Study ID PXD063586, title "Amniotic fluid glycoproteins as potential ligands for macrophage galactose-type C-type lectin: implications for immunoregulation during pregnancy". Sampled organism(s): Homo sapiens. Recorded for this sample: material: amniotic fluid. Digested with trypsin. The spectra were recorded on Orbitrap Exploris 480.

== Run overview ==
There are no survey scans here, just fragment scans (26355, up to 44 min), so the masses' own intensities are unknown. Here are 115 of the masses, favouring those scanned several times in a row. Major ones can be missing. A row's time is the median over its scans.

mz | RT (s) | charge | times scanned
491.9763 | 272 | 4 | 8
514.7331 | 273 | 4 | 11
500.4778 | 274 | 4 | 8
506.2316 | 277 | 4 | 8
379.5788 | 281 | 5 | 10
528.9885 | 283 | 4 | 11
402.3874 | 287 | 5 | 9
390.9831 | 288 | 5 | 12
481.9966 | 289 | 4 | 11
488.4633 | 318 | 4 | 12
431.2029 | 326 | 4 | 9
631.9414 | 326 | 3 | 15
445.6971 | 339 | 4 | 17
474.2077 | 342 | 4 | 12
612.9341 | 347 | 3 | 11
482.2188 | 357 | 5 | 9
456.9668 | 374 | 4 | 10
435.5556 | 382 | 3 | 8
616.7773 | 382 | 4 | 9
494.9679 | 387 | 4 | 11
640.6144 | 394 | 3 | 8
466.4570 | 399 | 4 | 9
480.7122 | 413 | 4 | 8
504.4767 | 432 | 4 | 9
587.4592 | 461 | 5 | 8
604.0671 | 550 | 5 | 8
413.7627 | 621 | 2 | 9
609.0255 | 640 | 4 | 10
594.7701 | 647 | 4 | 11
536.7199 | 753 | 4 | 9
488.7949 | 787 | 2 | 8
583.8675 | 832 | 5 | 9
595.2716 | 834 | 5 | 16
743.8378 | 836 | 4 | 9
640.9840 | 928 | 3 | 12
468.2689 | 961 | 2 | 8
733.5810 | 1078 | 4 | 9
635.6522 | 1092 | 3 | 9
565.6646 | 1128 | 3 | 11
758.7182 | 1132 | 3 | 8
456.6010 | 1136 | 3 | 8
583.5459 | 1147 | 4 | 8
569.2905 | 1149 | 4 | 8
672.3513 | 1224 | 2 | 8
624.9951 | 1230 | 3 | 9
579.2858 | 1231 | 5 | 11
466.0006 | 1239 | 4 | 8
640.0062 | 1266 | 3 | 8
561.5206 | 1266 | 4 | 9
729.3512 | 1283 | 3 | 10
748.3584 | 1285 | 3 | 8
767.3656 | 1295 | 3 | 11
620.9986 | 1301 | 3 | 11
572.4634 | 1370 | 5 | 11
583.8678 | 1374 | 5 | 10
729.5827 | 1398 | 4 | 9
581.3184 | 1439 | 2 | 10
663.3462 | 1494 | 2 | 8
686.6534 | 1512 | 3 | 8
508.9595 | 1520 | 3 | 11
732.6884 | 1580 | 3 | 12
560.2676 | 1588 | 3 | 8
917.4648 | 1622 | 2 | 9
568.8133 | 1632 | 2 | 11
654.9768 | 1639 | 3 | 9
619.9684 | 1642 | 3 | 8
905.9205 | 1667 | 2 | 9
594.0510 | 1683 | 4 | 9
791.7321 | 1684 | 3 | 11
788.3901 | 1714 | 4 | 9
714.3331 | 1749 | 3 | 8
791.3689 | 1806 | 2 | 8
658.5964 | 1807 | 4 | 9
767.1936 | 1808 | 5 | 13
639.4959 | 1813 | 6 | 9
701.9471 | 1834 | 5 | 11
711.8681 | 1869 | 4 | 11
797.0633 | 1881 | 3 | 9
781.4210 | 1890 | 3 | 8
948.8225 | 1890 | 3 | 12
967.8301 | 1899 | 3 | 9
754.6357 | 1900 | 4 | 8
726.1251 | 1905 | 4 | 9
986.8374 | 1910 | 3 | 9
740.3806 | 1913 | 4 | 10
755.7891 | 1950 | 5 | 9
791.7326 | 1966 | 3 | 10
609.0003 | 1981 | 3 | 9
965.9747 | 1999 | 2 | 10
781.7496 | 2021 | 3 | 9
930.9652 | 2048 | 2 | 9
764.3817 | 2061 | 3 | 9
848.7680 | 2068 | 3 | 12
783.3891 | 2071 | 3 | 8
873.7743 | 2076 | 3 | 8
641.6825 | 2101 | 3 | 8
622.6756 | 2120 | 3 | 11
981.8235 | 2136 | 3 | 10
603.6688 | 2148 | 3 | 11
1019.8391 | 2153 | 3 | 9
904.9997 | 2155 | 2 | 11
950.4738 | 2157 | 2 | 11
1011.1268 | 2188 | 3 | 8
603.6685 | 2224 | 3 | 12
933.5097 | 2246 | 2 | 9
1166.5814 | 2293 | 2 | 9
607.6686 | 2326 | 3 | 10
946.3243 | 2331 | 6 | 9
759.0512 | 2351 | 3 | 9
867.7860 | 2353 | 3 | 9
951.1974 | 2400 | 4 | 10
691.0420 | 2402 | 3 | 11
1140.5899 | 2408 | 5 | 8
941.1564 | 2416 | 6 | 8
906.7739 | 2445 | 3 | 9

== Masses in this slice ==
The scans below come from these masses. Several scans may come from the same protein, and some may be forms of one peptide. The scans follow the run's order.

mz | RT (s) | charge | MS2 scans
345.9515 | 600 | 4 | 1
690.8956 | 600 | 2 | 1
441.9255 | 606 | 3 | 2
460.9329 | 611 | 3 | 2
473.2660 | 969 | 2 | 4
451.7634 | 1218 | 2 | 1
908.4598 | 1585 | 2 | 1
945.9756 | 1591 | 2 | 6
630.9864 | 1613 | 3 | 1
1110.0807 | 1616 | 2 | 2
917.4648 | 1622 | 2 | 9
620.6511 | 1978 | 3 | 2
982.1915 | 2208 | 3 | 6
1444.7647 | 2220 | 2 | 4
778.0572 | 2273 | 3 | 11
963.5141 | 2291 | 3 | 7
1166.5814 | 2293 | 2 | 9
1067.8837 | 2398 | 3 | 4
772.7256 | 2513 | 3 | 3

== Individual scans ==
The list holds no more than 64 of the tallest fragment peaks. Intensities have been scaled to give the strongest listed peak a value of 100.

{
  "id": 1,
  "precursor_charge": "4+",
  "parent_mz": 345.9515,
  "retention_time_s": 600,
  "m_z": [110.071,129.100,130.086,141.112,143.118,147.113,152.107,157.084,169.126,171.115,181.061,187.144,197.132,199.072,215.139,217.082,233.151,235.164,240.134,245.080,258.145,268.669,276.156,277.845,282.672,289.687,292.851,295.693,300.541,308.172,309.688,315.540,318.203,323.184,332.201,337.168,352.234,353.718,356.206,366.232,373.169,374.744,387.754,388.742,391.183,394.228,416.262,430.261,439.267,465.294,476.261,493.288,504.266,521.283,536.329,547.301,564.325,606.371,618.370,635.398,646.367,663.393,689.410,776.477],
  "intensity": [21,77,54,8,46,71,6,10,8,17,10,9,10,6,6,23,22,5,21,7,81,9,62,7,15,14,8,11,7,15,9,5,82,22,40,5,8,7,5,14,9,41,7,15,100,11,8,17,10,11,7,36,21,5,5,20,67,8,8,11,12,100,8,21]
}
Sequence: AVHK(cam)AVLTIDEK - 45%; else (cam)-AVHKAVLTIDEK - 20%; else AVH(cam)KAVLTIDEK - 5%
Protein: Alpha-1-antitrypsin (SERPINA1, P01009), if the peptide is right
Matched peaks (first sequence):
y1: 147.113
y2: 276.156
y3: 391.183
y4: 504.266
b2: 171.115
b3: 308.172
b4: 493.288
b5: 564.325
b6: 663.393
b6^2: 332.201
b7: 776.477
b7^2: 388.742
b8^2: 439.267
y1-17: 130.086
y2-18: 258.145
y3-18: 373.169
b4-17: 476.261
b5-17: 547.301
b6-17: 646.367
b8-18^2: 430.261
a2: 143.118
a4: 465.294
a5: 536.329
a6: 635.398
internal LT-28: 187.144
internal LT: 215.139
internal HK(cam): 323.184
immonium H: 110.071

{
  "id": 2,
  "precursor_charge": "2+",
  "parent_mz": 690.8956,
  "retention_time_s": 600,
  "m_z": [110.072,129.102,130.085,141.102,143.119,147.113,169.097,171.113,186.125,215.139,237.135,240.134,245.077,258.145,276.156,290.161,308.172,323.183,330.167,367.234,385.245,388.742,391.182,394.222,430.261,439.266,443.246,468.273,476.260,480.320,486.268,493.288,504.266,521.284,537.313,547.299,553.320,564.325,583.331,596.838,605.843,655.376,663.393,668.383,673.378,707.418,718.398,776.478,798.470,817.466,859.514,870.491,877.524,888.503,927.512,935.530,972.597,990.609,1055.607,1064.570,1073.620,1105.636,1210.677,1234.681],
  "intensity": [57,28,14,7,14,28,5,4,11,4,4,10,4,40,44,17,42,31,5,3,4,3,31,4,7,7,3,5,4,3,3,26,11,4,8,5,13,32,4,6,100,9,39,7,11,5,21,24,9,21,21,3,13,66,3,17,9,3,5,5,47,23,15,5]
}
Sequence: AVHK(cam)AVLTIDEK - 90%
Protein: Alpha-1-antitrypsin (SERPINA1, P01009)
Matched peaks:
y1: 147.113
y2: 276.156
y3: 391.182
y4: 504.266
y6: 718.398
y7: 817.466
y8: 888.503
y9: 1073.620
y9^2: 537.313
y10: 1210.677
y10^2: 605.843
y11^2: 655.376
b2: 171.113
b3: 308.172
b4: 493.288
b5: 564.325
b6: 663.393
b7: 776.478
b7^2: 388.742
b8: 877.524
b8^2: 439.266
b9: 990.609
b10: 1105.636
b10^2: 553.320
b11: 1234.681
y1-18: 129.102
y1-17: 130.085
y2-18: 258.145
y8-18: 870.491
y9-18: 1055.607
y10-18^2: 596.838
b3-18: 290.161
b4-17: 476.260
b5-17: 547.299
b8-18: 859.514
b8-18^2: 430.261
b9-18: 972.597
a2: 143.119
internal LT: 215.139
internal VH: 237.135
internal DE: 245.077
internal HK(cam): 323.183
internal TID: 330.167
internal AVLT: 385.245
internal HK(cam)A: 394.222
immonium H: 110.072

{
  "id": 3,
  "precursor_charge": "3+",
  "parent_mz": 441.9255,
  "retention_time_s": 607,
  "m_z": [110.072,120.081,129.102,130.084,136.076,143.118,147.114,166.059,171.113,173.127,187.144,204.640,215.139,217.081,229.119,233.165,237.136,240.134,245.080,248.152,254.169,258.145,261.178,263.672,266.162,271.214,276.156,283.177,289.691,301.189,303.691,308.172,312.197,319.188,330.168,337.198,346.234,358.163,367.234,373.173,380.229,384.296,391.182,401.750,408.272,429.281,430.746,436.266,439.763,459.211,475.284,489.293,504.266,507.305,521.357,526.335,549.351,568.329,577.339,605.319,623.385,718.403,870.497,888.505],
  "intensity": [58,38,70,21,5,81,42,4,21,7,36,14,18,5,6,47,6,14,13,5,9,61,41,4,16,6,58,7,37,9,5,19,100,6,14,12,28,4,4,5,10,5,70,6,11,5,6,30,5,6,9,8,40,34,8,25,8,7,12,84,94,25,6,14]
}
Compared with scan 2, the neutral mass is about 57.02 Da lighter. The peaks in common include scan 2's b2, b3, y1, y2, y3, y4, y6 and y8. Moved by the same mass, divided by the ion's charge: that scan's b4 to 436.266, b5 to 507.305, y10^2 to 577.339.
Sequence: AVHKAVLTIDEK - 99%
Protein: Alpha-1-antitrypsin (SERPINA1, P01009)
Matched peaks:
y1: 147.114
y2: 276.156
y3: 391.182
y4: 504.266
y5: 605.319
y6: 718.403
y8: 888.505
y10^2: 577.339
b2: 171.113
b3: 308.172
b4: 436.266
b5: 507.305
b6^2: 303.691
y1-18: 129.102
y1-17: 130.084
y2-18: 258.145
y3-18: 373.173
y8-18: 870.497
y10-18^2: 568.329
b5-18: 489.293
b8-18^2: 401.750
a2: 143.118
a4: 408.272
internal LT-28: 187.144
internal LT: 215.139
internal ID: 229.119
internal VH: 237.136
internal HK: 266.162
internal TID: 330.168
internal HKA: 337.198
internal IDE: 358.163
internal TIDE: 459.211
immonium H: 110.072

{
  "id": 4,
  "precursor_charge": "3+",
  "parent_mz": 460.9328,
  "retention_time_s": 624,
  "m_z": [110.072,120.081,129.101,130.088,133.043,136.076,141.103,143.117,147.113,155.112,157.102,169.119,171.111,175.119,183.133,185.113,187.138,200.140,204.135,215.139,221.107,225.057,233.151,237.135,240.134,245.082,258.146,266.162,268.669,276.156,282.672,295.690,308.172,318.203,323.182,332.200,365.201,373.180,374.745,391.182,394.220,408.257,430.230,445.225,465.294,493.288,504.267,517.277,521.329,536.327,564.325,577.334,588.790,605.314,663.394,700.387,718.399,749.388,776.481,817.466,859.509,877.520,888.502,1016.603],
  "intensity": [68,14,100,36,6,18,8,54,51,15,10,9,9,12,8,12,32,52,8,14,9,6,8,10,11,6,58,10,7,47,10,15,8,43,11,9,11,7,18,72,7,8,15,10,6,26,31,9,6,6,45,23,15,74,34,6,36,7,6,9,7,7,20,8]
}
Same neutral mass as scan 2, in a different charge state and at about the same time. A modification may sit on another residue here, which would move the fragments between the two sites. The peaks in common include scan 2's b8, y1, y2, y3, y4, y6, y7 and y8.
Sequence: (cam)-AVHKAVLTIDEK - 65%
Protein: Alpha-1-antitrypsin (SERPINA1, P01009), if the peptide is right
Matched peaks:
y1: 147.113
y2: 276.156
y3: 391.182
y4: 504.267
y5: 605.314
y6: 718.399
y7: 817.466
y8: 888.502
y9: 1016.603
y10^2: 577.334
b4: 493.288
b5: 564.325
b6: 663.394
b6^2: 332.200
b7: 776.481
b8: 877.520
y1-18: 129.101
y1-17: 130.088
y2-18: 258.146
y6-18: 700.387
b8-18: 859.509
a2: 200.140
a4: 465.294
a5: 536.327
internal AV-28: 143.117
internal AV: 171.111
internal LT: 215.139
internal VH: 237.135
internal HK: 266.162
immonium H: 110.072

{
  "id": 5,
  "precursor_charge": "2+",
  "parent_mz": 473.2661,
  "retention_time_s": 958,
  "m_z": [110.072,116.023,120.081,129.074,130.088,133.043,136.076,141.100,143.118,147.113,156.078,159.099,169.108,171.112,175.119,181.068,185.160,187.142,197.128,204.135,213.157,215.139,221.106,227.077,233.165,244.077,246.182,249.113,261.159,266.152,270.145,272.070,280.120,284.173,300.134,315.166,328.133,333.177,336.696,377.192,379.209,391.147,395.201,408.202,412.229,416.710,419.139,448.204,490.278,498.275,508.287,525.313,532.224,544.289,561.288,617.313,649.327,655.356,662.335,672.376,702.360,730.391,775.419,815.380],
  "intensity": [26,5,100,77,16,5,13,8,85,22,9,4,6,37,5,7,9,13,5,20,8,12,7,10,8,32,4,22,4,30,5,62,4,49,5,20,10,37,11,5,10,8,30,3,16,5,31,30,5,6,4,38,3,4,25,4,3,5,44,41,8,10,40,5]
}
Against scan 2, this peptide measures about 435.26 Da lighter. The peaks in common include that scan's b2 and y1. Moved by the same mass: scan 2's y10 to 775.419 (y6 here).
Sequence: AVLTIDE(cam)K - 70%
Protein: Alpha-1-antitrypsin (SERPINA1, P01009) (or a close relative), if the peptide is right
Matched peaks:
y1: 147.113
y2: 333.177
y3: 448.204
y4: 561.288
y5: 662.335
y6: 775.419
b2: 171.112
y1-17: 130.088
y2-18: 315.166
y6-18^2: 379.209
a2: 143.118

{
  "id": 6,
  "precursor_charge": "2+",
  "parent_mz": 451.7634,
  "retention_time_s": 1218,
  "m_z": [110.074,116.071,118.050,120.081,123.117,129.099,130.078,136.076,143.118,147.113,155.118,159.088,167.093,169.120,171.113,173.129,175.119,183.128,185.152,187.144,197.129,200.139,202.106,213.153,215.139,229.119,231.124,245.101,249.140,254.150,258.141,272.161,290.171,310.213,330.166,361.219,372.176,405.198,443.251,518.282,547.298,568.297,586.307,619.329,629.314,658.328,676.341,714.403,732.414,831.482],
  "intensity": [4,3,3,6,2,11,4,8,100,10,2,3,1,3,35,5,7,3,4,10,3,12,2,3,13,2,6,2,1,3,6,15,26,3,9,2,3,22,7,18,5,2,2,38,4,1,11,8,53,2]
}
Against scan 2, this peptide measures about 478.26 Da lighter. Recurring here: scan 2's b2 and y1. Shifted by that mass: scan 2's y10 to 732.414 (y6 here).
Sequence: AVLTIDE(me)K - 90%
Protein: Alpha-1-antitrypsin (SERPINA1, P01009) (or a close relative)
Matched peaks:
y1: 147.113
y2: 290.171
y3: 405.198
y4: 518.282
y5: 619.329
y6: 732.414
y7: 831.482
b2: 171.113
y2-18: 272.161
y6-18: 714.403
a2: 143.118
precursor-17^2: 443.251
internal LT-28: 187.144
internal LT-18: 197.129
internal LT: 215.139
internal ID: 229.119
internal TID: 330.166
internal IDE(me): 372.176

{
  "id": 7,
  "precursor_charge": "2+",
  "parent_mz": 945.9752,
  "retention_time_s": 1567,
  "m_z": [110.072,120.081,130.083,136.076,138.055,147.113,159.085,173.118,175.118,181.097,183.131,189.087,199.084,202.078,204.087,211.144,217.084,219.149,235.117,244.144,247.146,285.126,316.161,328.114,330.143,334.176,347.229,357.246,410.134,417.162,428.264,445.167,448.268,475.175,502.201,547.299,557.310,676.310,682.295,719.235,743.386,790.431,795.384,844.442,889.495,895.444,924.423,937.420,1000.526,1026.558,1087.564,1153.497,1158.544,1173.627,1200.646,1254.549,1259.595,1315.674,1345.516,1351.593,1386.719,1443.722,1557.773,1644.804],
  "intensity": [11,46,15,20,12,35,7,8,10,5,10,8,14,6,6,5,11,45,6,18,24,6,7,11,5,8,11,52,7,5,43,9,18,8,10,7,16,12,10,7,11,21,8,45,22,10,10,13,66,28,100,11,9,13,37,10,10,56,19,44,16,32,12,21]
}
Sequence: VFSNGADLSGVTEE(cam)APLK - 45%; else VFSNGADLSGVTE(cam)EAPLK - 30%
Protein: Alpha-1-antitrypsin (SERPINA1, P01009), if the peptide is right
Matched peaks (first sequence):
y1: 147.113
y3: 357.246
y6: 743.386
y7: 844.442
y9: 1000.526
y10: 1087.564
y11: 1200.646
y12: 1315.674
y13: 1386.719
y14: 1443.722
y15: 1557.773
y16: 1644.804
b2: 247.146
b3: 334.176
b3-18: 316.161
b13-18: 1259.595
a2: 219.149
internal PL: 211.144
internal SNGA: 330.143
internal TEE(cam): 417.162
immonium F: 120.081

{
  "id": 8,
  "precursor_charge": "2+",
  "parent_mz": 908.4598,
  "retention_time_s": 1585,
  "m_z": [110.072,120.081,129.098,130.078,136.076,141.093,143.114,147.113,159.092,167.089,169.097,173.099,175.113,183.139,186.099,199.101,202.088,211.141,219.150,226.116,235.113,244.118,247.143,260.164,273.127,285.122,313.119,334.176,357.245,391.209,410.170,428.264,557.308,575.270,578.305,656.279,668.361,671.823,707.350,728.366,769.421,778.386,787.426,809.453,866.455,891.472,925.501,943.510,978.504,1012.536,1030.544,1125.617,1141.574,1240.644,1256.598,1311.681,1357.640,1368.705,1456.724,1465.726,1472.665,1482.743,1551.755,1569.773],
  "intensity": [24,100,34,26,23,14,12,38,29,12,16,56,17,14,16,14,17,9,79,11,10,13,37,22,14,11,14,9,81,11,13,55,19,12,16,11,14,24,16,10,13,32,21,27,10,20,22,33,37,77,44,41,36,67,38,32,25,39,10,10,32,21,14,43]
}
Sequence: VFSNGADLSGVTE(-h2o)EAPLK - 30%; else VFSNGADLSGVTEE(-h2o)APLK - 30%; else VFSNGADLS(-h2o)GVTEEAPLK - 25%; else VFSNGADLSGVT(-h2o)EEAPLK - 5%
Protein: Alpha-1-antitrypsin (SERPINA1, P01009)
Matched peaks (first sequence):
y1: 147.113
y3: 357.245
y6: 668.361
y9: 925.501
y10: 1012.536
y11: 1125.617
y12: 1240.644
y13: 1311.681
y14: 1368.705
y15: 1482.743
y16: 1569.773
b2: 247.143
b3: 334.176
y15-17: 1465.726
y16-18: 1551.755
a2: 219.150
internal AP: 169.097
immonium F: 120.081

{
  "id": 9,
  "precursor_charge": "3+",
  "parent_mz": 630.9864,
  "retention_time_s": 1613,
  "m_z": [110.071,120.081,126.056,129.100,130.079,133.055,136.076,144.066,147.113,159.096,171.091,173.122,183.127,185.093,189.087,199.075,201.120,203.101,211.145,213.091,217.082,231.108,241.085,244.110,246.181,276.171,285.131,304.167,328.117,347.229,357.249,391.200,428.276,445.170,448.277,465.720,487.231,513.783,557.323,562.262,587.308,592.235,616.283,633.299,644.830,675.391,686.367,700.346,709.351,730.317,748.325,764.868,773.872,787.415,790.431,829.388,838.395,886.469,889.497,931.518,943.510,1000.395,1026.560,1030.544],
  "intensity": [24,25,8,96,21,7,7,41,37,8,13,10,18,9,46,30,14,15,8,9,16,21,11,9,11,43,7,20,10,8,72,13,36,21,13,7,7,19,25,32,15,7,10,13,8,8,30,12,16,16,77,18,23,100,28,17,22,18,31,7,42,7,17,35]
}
Sequence: (cam)-VFSNGADLSGVTEEAPLK - 70%
Protein: Alpha-1-antitrypsin (SERPINA1, P01009), if the peptide is right
Matched peaks:
y1: 147.113
y3: 357.249
y5: 557.323
y6: 686.367
y7: 787.415
y9: 943.510
y10: 1030.544
b2: 304.167
b3: 391.200
b5: 562.262
b6: 633.299
b7: 748.325
b4-18: 487.231
b6-17: 616.283
b7-18: 730.317
a1: 129.100
a2: 276.171
internal PL: 211.145
immonium F: 120.081

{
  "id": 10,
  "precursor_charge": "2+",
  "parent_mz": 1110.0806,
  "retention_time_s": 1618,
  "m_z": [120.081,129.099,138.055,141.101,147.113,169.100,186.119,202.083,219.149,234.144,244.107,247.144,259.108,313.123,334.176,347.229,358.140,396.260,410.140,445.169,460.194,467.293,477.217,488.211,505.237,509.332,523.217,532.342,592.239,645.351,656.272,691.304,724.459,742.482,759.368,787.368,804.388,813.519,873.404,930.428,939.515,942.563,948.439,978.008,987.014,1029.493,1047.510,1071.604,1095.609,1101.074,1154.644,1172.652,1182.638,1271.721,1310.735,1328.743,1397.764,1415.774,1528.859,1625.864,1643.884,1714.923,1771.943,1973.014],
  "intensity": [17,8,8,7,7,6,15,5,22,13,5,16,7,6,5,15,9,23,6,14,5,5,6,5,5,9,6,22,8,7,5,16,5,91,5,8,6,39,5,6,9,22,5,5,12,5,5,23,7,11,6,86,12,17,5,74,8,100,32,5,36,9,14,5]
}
Sequence: VFSNGADLSGVTEEAPLK(cam)LSK - 90%
Protein: Alpha-1-antitrypsin (SERPINA1, P01009)
Matched peaks:
y1: 147.113
y2: 234.144
y3: 347.229
y4: 532.342
y6: 742.482
y7: 813.519
y8: 942.563
y9: 1071.604
y10: 1172.652
y11: 1271.721
y12: 1328.743
y13: 1415.774
y14: 1528.859
y15: 1643.884
y16: 1714.923
y17: 1771.943
y19: 1973.014
y19^2: 987.014
b2: 247.144
b3: 334.176
b5: 505.237
b7: 691.304
b8: 804.388
b10: 948.439
b11: 1047.510
y10-18: 1154.644
y12-18: 1310.735
y13-18: 1397.764
y15-18: 1625.864
y19-18^2: 978.008
b5-17: 488.211
b8-17: 787.368
b9-18: 873.404
b10-18: 930.428
b11-18: 1029.493
a2: 219.149
precursor-18^2: 1101.074
internal SN: 202.083
internal PLK(cam): 396.260
immonium F: 120.081

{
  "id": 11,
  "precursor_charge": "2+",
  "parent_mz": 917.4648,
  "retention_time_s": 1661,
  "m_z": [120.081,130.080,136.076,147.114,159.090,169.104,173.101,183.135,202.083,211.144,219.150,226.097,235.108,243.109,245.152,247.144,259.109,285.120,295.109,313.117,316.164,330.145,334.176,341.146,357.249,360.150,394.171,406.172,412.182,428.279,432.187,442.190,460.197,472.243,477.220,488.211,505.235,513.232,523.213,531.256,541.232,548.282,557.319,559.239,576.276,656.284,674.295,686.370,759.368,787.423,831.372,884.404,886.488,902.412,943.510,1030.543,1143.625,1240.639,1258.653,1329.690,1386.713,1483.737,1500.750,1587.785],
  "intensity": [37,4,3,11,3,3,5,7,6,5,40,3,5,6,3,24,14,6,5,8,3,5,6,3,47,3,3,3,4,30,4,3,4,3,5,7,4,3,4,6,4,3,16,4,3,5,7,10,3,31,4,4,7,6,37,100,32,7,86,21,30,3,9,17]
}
Against scan 10, the neutral mass is about 385.23 Da lighter. Recurring here: that scan's b2, b3, b5 and y1. Shifted by that mass: scan 10's y6 to 357.249 (y3 here), y9 to 686.370 (y6 here), y10 to 787.423 (y7 here), y11 to 886.488 (y8 here), y12 to 943.510 (y9 here).
Sequence: VFSNGADLSGVTEEAPLK - 99%
Protein: Alpha-1-antitrypsin (SERPINA1, P01009)
Matched peaks:
y1: 147.114
y3: 357.249
y6: 686.370
y7: 787.423
y8: 886.488
y9: 943.510
y10: 1030.543
y11: 1143.625
y12: 1258.653
y13: 1329.690
y14: 1386.713
y15: 1500.750
y16: 1587.785
b2: 247.144
b3: 334.176
b5: 505.235
b6: 576.276
y12-18: 1240.639
y15-17: 1483.737
b3-18: 316.164
b5-17: 488.211
a2: 219.150
a6: 548.282
internal SN: 202.083
internal PL: 211.144
internal FS: 235.108
internal NGA: 243.109
internal FSNG: 406.172
immonium F: 120.081

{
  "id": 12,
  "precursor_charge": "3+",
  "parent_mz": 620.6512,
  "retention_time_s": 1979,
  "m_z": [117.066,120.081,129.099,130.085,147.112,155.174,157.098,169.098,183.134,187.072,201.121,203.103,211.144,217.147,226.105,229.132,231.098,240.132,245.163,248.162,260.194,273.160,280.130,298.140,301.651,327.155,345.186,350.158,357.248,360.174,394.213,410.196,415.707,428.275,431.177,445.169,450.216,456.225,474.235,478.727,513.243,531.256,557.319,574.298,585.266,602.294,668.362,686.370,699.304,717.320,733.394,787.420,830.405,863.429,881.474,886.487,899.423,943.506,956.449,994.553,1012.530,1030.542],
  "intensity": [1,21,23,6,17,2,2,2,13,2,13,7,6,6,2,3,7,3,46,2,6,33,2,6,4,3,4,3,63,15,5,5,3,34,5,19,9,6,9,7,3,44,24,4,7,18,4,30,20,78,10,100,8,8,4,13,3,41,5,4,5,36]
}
Relative to scan 11, the neutral mass is about 26.02 Da heavier. Shared peaks include scan 11's y1, y3, y6, y7, y8, y9 and y10. Shifted by that mass: scan 11's b2 to 273.160, b5 to 531.256, b6 to 602.294.
Sequence: (+26)-VFSNGADLSGVTEEAPLK - 85%
Protein: Alpha-1-antitrypsin (SERPINA1, P01009)
Matched peaks:
y1: 147.112
y2: 260.194
y3: 357.248
y6: 686.370
y7: 787.420
y7^2: 394.213
y8: 886.487
y9: 943.506
y10: 1030.542
b2: 273.160
b4: 474.235
b5: 531.256
b6: 602.294
b7: 717.320
b8: 830.405
y1-17: 130.085
y6-18: 668.362
y10-18: 1012.530
b4-18: 456.225
b5-18: 513.243
b6-17: 585.266
b7-18: 699.304
b9-18: 899.423
b10-18: 956.449
a2: 245.163
a6: 574.298
internal GV: 157.098
internal AP: 169.098
internal AD: 187.072
internal LS: 201.121
internal TE-28: 203.103
internal PL: 211.144
internal TE: 231.098
internal EAP-18: 280.130
internal EAP: 298.140
internal TEEA: 431.177
immonium F: 120.081

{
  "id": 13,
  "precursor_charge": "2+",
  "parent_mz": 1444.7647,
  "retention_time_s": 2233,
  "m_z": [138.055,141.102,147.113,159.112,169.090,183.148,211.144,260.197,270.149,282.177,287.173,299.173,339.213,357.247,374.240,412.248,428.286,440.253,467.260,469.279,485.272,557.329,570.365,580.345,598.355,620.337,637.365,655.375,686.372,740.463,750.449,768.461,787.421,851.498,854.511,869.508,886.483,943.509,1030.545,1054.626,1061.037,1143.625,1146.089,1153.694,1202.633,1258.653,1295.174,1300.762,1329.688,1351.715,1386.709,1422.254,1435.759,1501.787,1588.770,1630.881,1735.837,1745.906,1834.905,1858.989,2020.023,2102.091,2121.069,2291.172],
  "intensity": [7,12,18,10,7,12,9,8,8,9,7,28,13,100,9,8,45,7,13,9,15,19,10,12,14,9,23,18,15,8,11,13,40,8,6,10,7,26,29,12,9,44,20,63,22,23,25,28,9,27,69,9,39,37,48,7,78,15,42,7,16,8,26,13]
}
Relative to scan 11, this peptide measures about 1054.60 Da heavier. Recurring here: that scan's y7, y8, y9, y10, y11, y12, y13 and y14. Shifted by that mass: that scan's b6 to 1630.881 (b16 here).
Sequence: SVLGQLGITK(cm)VFSNGADLSGVTEEAPLK - 70%
Protein: Alpha-1-antitrypsin (SERPINA1, P01009), if the peptide is right
Matched peaks:
y1: 147.113
y2: 260.197
y3: 357.247
y4: 428.286
y5: 557.329
y6: 686.372
y7: 787.421
y8: 886.483
y9: 943.509
y10: 1030.545
y11: 1143.625
y12: 1258.653
y13: 1329.688
y14: 1386.709
y19: 2020.023
y20: 2121.069
y20^2: 1061.037
y22: 2291.172
y22^2: 1146.089
y23^2: 1202.633
y25^2: 1295.174
y26^2: 1351.715
b5: 485.272
b6: 598.355
b7: 655.375
b8: 768.461
b9: 869.508
b16: 1630.881
b17: 1745.906
b18: 1858.989
b3-18: 282.177
b5-18: 467.260
b6-18: 580.345
b7-18: 637.365
b8-18: 750.449
b9-18: 851.498
a2: 159.112
a8: 740.463
precursor-18^2: 1435.759
internal PL-28: 183.148
internal PL: 211.144
internal LGQ: 299.173

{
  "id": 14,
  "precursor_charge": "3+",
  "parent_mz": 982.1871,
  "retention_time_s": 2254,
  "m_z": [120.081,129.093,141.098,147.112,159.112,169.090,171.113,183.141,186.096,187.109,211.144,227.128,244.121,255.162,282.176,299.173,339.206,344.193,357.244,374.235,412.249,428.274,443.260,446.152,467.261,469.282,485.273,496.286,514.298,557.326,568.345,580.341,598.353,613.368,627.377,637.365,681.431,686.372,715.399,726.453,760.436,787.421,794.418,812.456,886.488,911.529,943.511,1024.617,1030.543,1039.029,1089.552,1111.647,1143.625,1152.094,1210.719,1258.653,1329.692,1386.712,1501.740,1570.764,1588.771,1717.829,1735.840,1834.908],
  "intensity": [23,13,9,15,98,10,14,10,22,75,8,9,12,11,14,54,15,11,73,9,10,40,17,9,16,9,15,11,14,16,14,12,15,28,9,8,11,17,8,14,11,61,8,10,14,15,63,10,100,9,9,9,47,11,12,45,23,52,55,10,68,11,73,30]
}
Compared with scan 11, the neutral mass is about 1110.62 Da heavier. The peaks in common include that scan's y7, y8, y9, y10, y11, y12, y13 and y14.
Sequence: SVLGQLGITK(glut)VFSNGADLSGVTEEAPLK - 90%
Protein: Alpha-1-antitrypsin (SERPINA1, P01009)
Matched peaks:
y1: 147.112
y5: 557.326
y6: 686.372
y7: 787.421
y8: 886.488
y9: 943.511
y10: 1030.543
y11: 1143.625
y12: 1258.653
y13: 1329.692
y14: 1386.712
b2: 187.109
b5: 485.273
b6: 598.353
b10: 1111.647
y16-17: 1570.764
y17-17: 1717.829
b4-18: 339.206
b5-18: 467.261
b6-18: 580.341
b7-18: 637.365
a2: 159.112
internal LG: 171.113
internal PL: 211.144
internal LGQ: 299.173
immonium F: 120.081

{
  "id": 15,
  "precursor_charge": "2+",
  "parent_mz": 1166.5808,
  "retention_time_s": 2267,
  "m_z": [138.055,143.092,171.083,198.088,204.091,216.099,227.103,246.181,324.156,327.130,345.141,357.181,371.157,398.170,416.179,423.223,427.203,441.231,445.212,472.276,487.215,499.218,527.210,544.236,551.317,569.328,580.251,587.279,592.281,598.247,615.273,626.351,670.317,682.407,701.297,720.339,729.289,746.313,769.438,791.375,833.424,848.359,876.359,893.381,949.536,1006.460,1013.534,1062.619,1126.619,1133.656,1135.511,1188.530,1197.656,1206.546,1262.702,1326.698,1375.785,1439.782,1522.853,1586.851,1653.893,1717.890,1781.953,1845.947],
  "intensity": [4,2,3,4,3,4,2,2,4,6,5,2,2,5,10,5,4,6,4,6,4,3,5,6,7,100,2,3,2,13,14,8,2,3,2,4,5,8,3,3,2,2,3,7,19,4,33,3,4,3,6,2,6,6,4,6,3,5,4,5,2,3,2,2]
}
Sequence: (cam)-GTEAAGAMFLEAIPM(ox)SIPPEVK - 50%
Protein: Alpha-1-antitrypsin (SERPINA1, P01009), if the peptide is right
Matched peaks:
y2: 246.181
y4: 472.276
y5: 569.328
y6: 682.407
y7: 769.438
y9: 1013.534
y10: 1126.619
y11: 1197.656
y12: 1326.698
y13: 1439.782
y14: 1586.851
y15: 1717.890
y17: 1845.947
b2: 216.099
b3: 345.141
b4: 416.179
b5: 487.215
b6: 544.236
b7: 615.273
b8: 746.313
b9: 893.381
b10: 1006.460
b11: 1135.511
b12: 1206.546
y5-18: 551.317
y9-64: 949.536
y10-64: 1062.619
y11-64: 1133.656
y12-64: 1262.702
y13-64: 1375.785
y14-64: 1522.853
y15-64: 1653.893
y17-64: 1781.953
b2-18: 198.088
b3-18: 327.130
b4-18: 398.170
b12-18: 1188.530
a7: 587.279
internal PE: 227.103
internal PPE: 324.156
internal PPEV: 423.223
internal IPM(ox)S: 445.212

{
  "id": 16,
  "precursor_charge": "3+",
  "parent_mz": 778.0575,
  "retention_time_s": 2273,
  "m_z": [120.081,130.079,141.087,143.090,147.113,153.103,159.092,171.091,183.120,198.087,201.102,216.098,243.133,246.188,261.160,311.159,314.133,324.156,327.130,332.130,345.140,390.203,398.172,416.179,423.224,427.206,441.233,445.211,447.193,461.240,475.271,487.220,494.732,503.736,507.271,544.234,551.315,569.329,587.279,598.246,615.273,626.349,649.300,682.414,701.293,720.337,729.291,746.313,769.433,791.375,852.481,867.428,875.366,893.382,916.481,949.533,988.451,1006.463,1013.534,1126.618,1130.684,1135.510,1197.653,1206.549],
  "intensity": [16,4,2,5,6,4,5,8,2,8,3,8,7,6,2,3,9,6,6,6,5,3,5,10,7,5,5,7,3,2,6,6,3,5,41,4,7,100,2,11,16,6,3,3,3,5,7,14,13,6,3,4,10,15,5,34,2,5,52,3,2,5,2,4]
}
Sequence: (cam)-GTEAAGAMFLEAIPM(ox)SIPPEVK - 70%
Protein: Alpha-1-antitrypsin (SERPINA1, P01009), if the peptide is right
Matched peaks:
y1: 147.113
y5: 569.329
y6: 682.414
y8: 916.481
y9: 1013.534
y9^2: 507.271
y10: 1126.618
y11: 1197.653
b2: 216.098
b3: 345.140
b4: 416.179
b5: 487.220
b6: 544.234
b7: 615.273
b8: 746.313
b9: 893.382
b10: 1006.463
b11: 1135.510
b12: 1206.549
y5-18: 551.315
y8-64: 852.481
y9-64: 949.533
y9-64^2: 475.271
b2-18: 198.087
b3-18: 327.130
b4-18: 398.172
b9-18: 875.366
b10-18: 988.451
a7: 587.279
internal LE: 243.133
internal FL: 261.160
internal PPE: 324.156
internal PM(ox)S: 332.130
internal FLE: 390.203
internal PPEV: 423.224
internal IPM(ox)S: 445.211
internal FLEA: 461.240
immonium F: 120.081

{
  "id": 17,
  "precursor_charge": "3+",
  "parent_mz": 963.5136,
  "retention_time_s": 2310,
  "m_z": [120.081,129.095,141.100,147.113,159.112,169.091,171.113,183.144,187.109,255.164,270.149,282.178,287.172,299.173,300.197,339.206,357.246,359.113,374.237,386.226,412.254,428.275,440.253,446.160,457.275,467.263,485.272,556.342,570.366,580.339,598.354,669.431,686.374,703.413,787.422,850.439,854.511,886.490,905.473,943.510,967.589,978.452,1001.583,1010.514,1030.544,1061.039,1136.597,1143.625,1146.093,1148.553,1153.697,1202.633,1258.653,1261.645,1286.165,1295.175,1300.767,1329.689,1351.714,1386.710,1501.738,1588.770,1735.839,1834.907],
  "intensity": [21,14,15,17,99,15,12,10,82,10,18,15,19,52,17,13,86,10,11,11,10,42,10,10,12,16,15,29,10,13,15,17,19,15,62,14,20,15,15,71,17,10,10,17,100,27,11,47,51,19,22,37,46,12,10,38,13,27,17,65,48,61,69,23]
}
Compared with scan 14, the neutral mass is about 56.02 Da lighter. The peaks in common include that scan's y7, y8, y9, y10, y11, y12, y13 and y14.
Sequence: SVLGQLGITK(cm)VFSNGADLSGVTEEAPLK - 70%
Protein: Alpha-1-antitrypsin (SERPINA1, P01009), if the peptide is right
Matched peaks:
y1: 147.113
y3: 357.246
y6: 686.374
y7: 787.422
y8: 886.490
y9: 943.510
y10: 1030.544
y11: 1143.625
y12: 1258.653
y13: 1329.689
y14: 1386.710
y19^2: 1010.514
y20^2: 1061.039
y22^2: 1146.093
y23^2: 1202.633
y25^2: 1295.175
y26^2: 1351.714
b2: 187.109
b5: 485.272
b6: 598.354
y25-18^2: 1286.165
b3-18: 282.178
b4-18: 339.206
b5-18: 467.263
a2: 159.112
a5: 457.275
internal LG: 171.113
internal LGQ: 299.173
internal LGQL: 412.254
immonium F: 120.081

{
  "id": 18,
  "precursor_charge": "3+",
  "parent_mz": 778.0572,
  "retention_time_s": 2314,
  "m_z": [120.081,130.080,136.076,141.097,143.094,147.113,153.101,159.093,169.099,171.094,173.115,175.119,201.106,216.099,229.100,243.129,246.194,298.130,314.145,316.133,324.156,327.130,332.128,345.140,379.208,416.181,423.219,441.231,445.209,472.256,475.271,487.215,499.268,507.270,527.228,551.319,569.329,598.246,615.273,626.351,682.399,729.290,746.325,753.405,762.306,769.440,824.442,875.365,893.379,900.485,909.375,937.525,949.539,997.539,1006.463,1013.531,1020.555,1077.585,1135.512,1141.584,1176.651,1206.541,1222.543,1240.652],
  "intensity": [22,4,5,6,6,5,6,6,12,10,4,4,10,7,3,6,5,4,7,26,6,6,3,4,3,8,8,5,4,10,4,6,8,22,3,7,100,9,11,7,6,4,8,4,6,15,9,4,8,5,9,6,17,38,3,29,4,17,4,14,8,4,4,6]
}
Sequence: (cam)-GTEAAGAMFLEAIPM(ox)SIPPEVK - 45%; else (cam)-GTEAAGAM(ox)FLEAIPMSIPPEVK - 20%; else (cam)-GTEAAGAMFLEAIP(ox)MSIPPEVK - 10%
Protein: Alpha-1-antitrypsin (SERPINA1, P01009), if the peptide is right
Matched peaks (first sequence):
y1: 147.113
y5: 569.329
y7: 769.440
y9: 1013.531
y9^2: 507.270
b2: 216.099
b3: 345.140
b4: 416.181
b5: 487.215
b7: 615.273
b8: 746.325
b9: 893.379
b10: 1006.463
b11: 1135.512
b12: 1206.541
y5-18: 551.319
y9-64: 949.539
y9-64^2: 475.271
b3-18: 327.130
b9-18: 875.365
internal PPE: 324.156
internal PM(ox)S: 332.128
internal IPM(ox)S: 445.209
immonium F: 120.081

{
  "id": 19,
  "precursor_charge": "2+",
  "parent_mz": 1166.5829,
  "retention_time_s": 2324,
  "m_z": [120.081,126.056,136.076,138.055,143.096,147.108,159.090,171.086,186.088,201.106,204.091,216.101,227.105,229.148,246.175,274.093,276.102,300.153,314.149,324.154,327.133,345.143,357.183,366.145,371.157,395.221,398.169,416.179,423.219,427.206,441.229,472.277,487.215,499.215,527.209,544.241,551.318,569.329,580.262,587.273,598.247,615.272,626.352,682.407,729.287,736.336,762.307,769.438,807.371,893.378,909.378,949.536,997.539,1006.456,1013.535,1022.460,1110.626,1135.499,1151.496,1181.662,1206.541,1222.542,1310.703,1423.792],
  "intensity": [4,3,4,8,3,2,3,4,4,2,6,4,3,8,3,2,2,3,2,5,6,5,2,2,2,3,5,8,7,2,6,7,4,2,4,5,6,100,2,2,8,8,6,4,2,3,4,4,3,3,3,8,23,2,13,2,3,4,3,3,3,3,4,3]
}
Sequence: (cam)-GTEAAGAM(ox)FLEAIPMSIPPEVK - 65%; else GTE(cam)AAGAM(ox)FLEAIPMSIPPEVK - 5%
Protein: Alpha-1-antitrypsin (SERPINA1, P01009), if the peptide is right
Matched peaks (first sequence):
y4: 472.277
y5: 569.329
y6: 682.407
y7: 769.438
y9: 997.539
y10: 1110.626
y11: 1181.662
y12: 1310.703
y13: 1423.792
b2: 216.101
b3: 345.143
b4: 416.179
b5: 487.215
b6: 544.241
b7: 615.272
b8: 762.307
b9: 909.378
b10: 1022.460
b11: 1151.496
b12: 1222.542
y5-18: 551.318
b3-18: 327.133
b4-18: 398.169
internal PE: 227.105
internal GAM(ox): 276.102
internal PPE: 324.154
internal AM(ox)F: 366.145
immonium F: 120.081

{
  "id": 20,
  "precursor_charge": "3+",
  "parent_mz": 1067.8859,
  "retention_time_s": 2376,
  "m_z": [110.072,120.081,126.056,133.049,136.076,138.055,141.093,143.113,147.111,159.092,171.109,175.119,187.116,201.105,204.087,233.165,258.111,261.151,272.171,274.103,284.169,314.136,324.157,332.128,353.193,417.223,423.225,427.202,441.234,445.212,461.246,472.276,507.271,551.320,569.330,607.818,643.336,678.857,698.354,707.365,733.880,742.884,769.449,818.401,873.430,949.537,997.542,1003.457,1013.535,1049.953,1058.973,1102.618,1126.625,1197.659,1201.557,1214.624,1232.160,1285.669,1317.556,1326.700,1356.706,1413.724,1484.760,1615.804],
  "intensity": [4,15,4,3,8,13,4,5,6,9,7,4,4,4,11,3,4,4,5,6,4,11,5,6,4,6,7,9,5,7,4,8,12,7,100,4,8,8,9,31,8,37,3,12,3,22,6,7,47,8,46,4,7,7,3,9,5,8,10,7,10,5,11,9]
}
Sequence: AVLTIDEK(cam)GTEAAGAMFLEAIPM(ox)SIPPEVK - 20%; else AVLTIDE(cam)KGTEAAGAMFLEAIPM(ox)SIPPEVK - 5%; else AVLTIDEKGTE(cam)AAGAMFLEAIPM(ox)SIPPEVK - 5%
Protein: Alpha-1-antitrypsin (SERPINA1, P01009), if the peptide is right
Matched peaks (first sequence):
y1: 147.111
y4: 472.276
y5: 569.330
y7: 769.449
y9: 1013.535
y9^2: 507.271
y10: 1126.625
y11: 1197.659
y12: 1326.700
b11: 1214.624
b11^2: 607.818
b12: 1285.669
b12^2: 643.336
b13: 1356.706
b13^2: 678.857
b14: 1413.724
b14^2: 707.365
b15: 1484.760
b15^2: 742.884
b16: 1615.804
y5-18: 551.320
y9-64: 949.537
b14-18^2: 698.354
b15-18^2: 733.880
b17-17^2: 873.430
internal PPE: 324.157
internal PM(ox)S: 332.128
internal PPEV: 423.225
internal IPM(ox)S: 445.212
immonium F: 120.081

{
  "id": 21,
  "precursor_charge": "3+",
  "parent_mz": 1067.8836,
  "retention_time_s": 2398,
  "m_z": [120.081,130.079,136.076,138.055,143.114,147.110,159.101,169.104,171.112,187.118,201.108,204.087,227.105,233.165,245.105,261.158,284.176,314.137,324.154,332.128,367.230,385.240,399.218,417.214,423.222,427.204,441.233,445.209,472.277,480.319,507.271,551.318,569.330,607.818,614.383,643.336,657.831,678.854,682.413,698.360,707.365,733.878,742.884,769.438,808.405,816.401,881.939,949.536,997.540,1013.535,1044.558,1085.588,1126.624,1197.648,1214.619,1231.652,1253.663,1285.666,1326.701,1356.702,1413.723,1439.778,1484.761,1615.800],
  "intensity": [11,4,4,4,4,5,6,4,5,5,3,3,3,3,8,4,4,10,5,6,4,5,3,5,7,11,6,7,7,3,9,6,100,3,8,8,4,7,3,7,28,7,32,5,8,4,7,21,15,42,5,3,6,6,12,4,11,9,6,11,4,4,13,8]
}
Sequence: AVLTIDEK(cam)GTEAAGAMFLEAIPM(ox)SIPPEVK - 50%; else AVLTIDE(cam)KGTEAAGAMFLEAIPM(ox)SIPPEVK - 15%; else AVLTID(cam)EKGTEAAGAMFLEAIPM(ox)SIPPEVK - 10%
Protein: Alpha-1-antitrypsin (SERPINA1, P01009), if the peptide is right
Matched peaks (first sequence):
y4: 472.277
y5: 569.330
y6: 682.413
y9: 1013.535
y9^2: 507.271
y10: 1126.624
y11: 1197.648
y12: 1326.701
y13: 1439.778
b2: 171.112
b10: 1085.588
b11: 1214.619
b11^2: 607.818
b12: 1285.666
b12^2: 643.336
b13: 1356.702
b13^2: 678.854
b14: 1413.723
b14^2: 707.365
b15: 1484.761
b15^2: 742.884
b16: 1615.800
b16^2: 808.405
b17^2: 881.939
y5-18: 551.318
y9-64: 949.536
b4-18: 367.230
b5-18: 480.319
b14-18^2: 698.360
b15-18^2: 733.878
internal PE: 227.105
internal FL-28: 233.165
internal FL: 261.158
internal PPE: 324.154
internal PM(ox)S: 332.128
internal PPEV: 423.222
internal IPM(ox)S: 445.209
immonium F: 120.081

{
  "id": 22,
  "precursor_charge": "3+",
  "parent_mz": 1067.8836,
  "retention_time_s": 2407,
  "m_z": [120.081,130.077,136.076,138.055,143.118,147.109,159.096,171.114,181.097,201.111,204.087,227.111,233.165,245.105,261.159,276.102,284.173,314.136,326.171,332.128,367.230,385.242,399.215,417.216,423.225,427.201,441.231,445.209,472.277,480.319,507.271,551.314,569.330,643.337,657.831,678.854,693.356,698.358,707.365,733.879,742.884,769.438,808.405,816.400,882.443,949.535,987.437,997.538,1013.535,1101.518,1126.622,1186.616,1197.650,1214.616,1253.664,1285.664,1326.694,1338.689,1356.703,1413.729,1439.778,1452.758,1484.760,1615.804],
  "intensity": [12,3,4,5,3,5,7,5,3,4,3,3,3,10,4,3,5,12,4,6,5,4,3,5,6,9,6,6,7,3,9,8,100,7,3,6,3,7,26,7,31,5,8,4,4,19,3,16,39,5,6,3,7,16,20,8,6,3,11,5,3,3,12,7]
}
Sequence: AVLTIDEK(cam)GTEAAGAMFLEAIPM(ox)SIPPEVK - 40%; else AVLTIDE(cam)KGTEAAGAMFLEAIPM(ox)SIPPEVK - 10%; else AVLTIDEKGTE(cam)AAGAMFLEAIPM(ox)SIPPEVK - 10%; else AVLTID(cam)EKGTEAAGAMFLEAIPM(ox)SIPPEVK - 10%
Protein: Alpha-1-antitrypsin (SERPINA1, P01009), if the peptide is right
Matched peaks (first sequence):
y4: 472.277
y5: 569.330
y9: 1013.535
y9^2: 507.271
y10: 1126.622
y11: 1197.650
y12: 1326.694
y13: 1439.778
b2: 171.114
b4: 385.242
b11: 1214.616
b12: 1285.664
b12^2: 643.337
b13: 1356.703
b13^2: 678.854
b14: 1413.729
b14^2: 707.365
b15: 1484.760
b15^2: 742.884
b16: 1615.804
b16^2: 808.405
y5-18: 551.314
y9-64: 949.535
b4-18: 367.230
b5-18: 480.319
b13-18: 1338.689
b14-18^2: 698.358
b15-18^2: 733.879
a2: 143.118
internal FL-28: 233.165
internal FL: 261.159
internal PEV: 326.171
internal PM(ox)S: 332.128
internal PPEV: 423.225
internal IPM(ox)S: 445.209
immonium F: 120.081

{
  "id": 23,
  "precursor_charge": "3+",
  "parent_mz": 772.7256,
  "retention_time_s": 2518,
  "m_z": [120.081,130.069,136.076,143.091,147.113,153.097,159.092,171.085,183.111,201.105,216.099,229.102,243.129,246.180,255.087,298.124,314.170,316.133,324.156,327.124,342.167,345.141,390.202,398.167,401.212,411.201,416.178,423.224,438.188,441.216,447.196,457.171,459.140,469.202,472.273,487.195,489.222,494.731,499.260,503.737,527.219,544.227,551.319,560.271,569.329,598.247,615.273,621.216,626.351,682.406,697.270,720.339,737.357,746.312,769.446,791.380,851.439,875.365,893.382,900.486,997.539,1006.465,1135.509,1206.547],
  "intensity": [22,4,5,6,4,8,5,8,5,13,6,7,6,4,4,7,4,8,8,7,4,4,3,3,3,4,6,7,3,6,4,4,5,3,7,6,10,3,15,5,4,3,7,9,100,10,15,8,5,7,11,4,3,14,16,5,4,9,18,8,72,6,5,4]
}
Sequence: (cam)-GTEAAGAMFLEAIPMSIPPEVK - 55%; else GTE(cam)AAGAMFLEAIPMSIPPEVK - 5%
Protein: Alpha-1-antitrypsin (SERPINA1, P01009), if the peptide is right
Matched peaks (first sequence):
y1: 147.113
y2: 246.180
y4: 472.273
y5: 569.329
y7: 769.446
y8: 900.486
y9: 997.539
b2: 216.099
b3: 345.141
b4: 416.178
b7: 615.273
b8: 746.312
b9: 893.382
b10: 1006.465
b11: 1135.509
b12: 1206.547
y5-18: 551.319
b4-18: 398.167
b5-18: 469.202
b9-18: 875.365
internal PM-28: 201.105
internal PM: 229.102
internal PMS-18: 298.124
internal LEA: 314.170
internal PMS: 316.133
internal PPE: 324.156
internal FLE: 390.202
internal PPEV: 423.224
immonium F: 120.081

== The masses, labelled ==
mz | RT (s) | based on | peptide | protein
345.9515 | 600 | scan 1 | AVHK(cam)AVLTIDEK (only a guess) | SERPINA1, if the peptide is right
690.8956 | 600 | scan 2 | AVHK(cam)AVLTIDEK | SERPINA1
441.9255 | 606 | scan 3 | AVHKAVLTIDEK | SERPINA1
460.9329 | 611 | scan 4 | (cam)-AVHKAVLTIDEK (uncertain) | SERPINA1, if the peptide is right
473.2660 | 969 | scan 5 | AVLTIDE(cam)K (uncertain) | SERPINA1 (or a close relative), if the peptide is right
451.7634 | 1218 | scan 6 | AVLTIDE(me)K | SERPINA1 (or a close relative)
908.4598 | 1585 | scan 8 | VFSNGADLSGVTE(-h2o)EAPLK (site uncertain) | SERPINA1
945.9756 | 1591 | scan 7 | VFSNGADLSGVTEE(cam)APLK (only a guess) | SERPINA1, if the peptide is right
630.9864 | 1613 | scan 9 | (cam)-VFSNGADLSGVTEEAPLK (uncertain) | SERPINA1, if the peptide is right
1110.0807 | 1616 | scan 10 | VFSNGADLSGVTEEAPLK(cam)LSK | SERPINA1
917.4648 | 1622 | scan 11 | VFSNGADLSGVTEEAPLK | SERPINA1
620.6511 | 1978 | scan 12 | (+26)-VFSNGADLSGVTEEAPLK | SERPINA1
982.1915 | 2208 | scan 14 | SVLGQLGITK(glut)VFSNGADLSGVTEEAPLK | SERPINA1
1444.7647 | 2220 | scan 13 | SVLGQLGITK(cm)VFSNGADLSGVTEEAPLK (uncertain) | SERPINA1, if the peptide is right
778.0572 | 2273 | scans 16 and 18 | (cam)-GTEAAGAMFLEAIPM(ox)SIPPEVK (uncertain) | SERPINA1, if the peptide is right
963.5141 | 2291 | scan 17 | SVLGQLGITK(cm)VFSNGADLSGVTEEAPLK (uncertain) | SERPINA1, if the peptide is right
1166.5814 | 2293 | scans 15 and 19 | (cam)-GTEAAGAM(ox)FLEAIPMSIPPEVK (uncertain) | SERPINA1, if the peptide is right
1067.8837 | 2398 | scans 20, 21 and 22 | AVLTIDEK(cam)GTEAAGAMFLEAIPM(ox)SIPPEVK (only a guess) | SERPINA1, if the peptide is right
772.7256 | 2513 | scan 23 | (cam)-GTEAAGAMFLEAIPMSIPPEVK (uncertain) | SERPINA1, if the peptide is right

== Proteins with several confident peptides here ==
- Scans 2, 3, 6, 8, 10, 11, 12 and 14: 5 peptides of Alpha-1-antitrypsin (SERPINA1, P01009). These scans cover residues 325-367 of its 418 residues. 1 of the peptides could also come from a close relative. Scans 1, 4, 5, 7, 9, 13, 15, 16, 17, 18, 19, 20, 21, 22 and 23 may belong here too.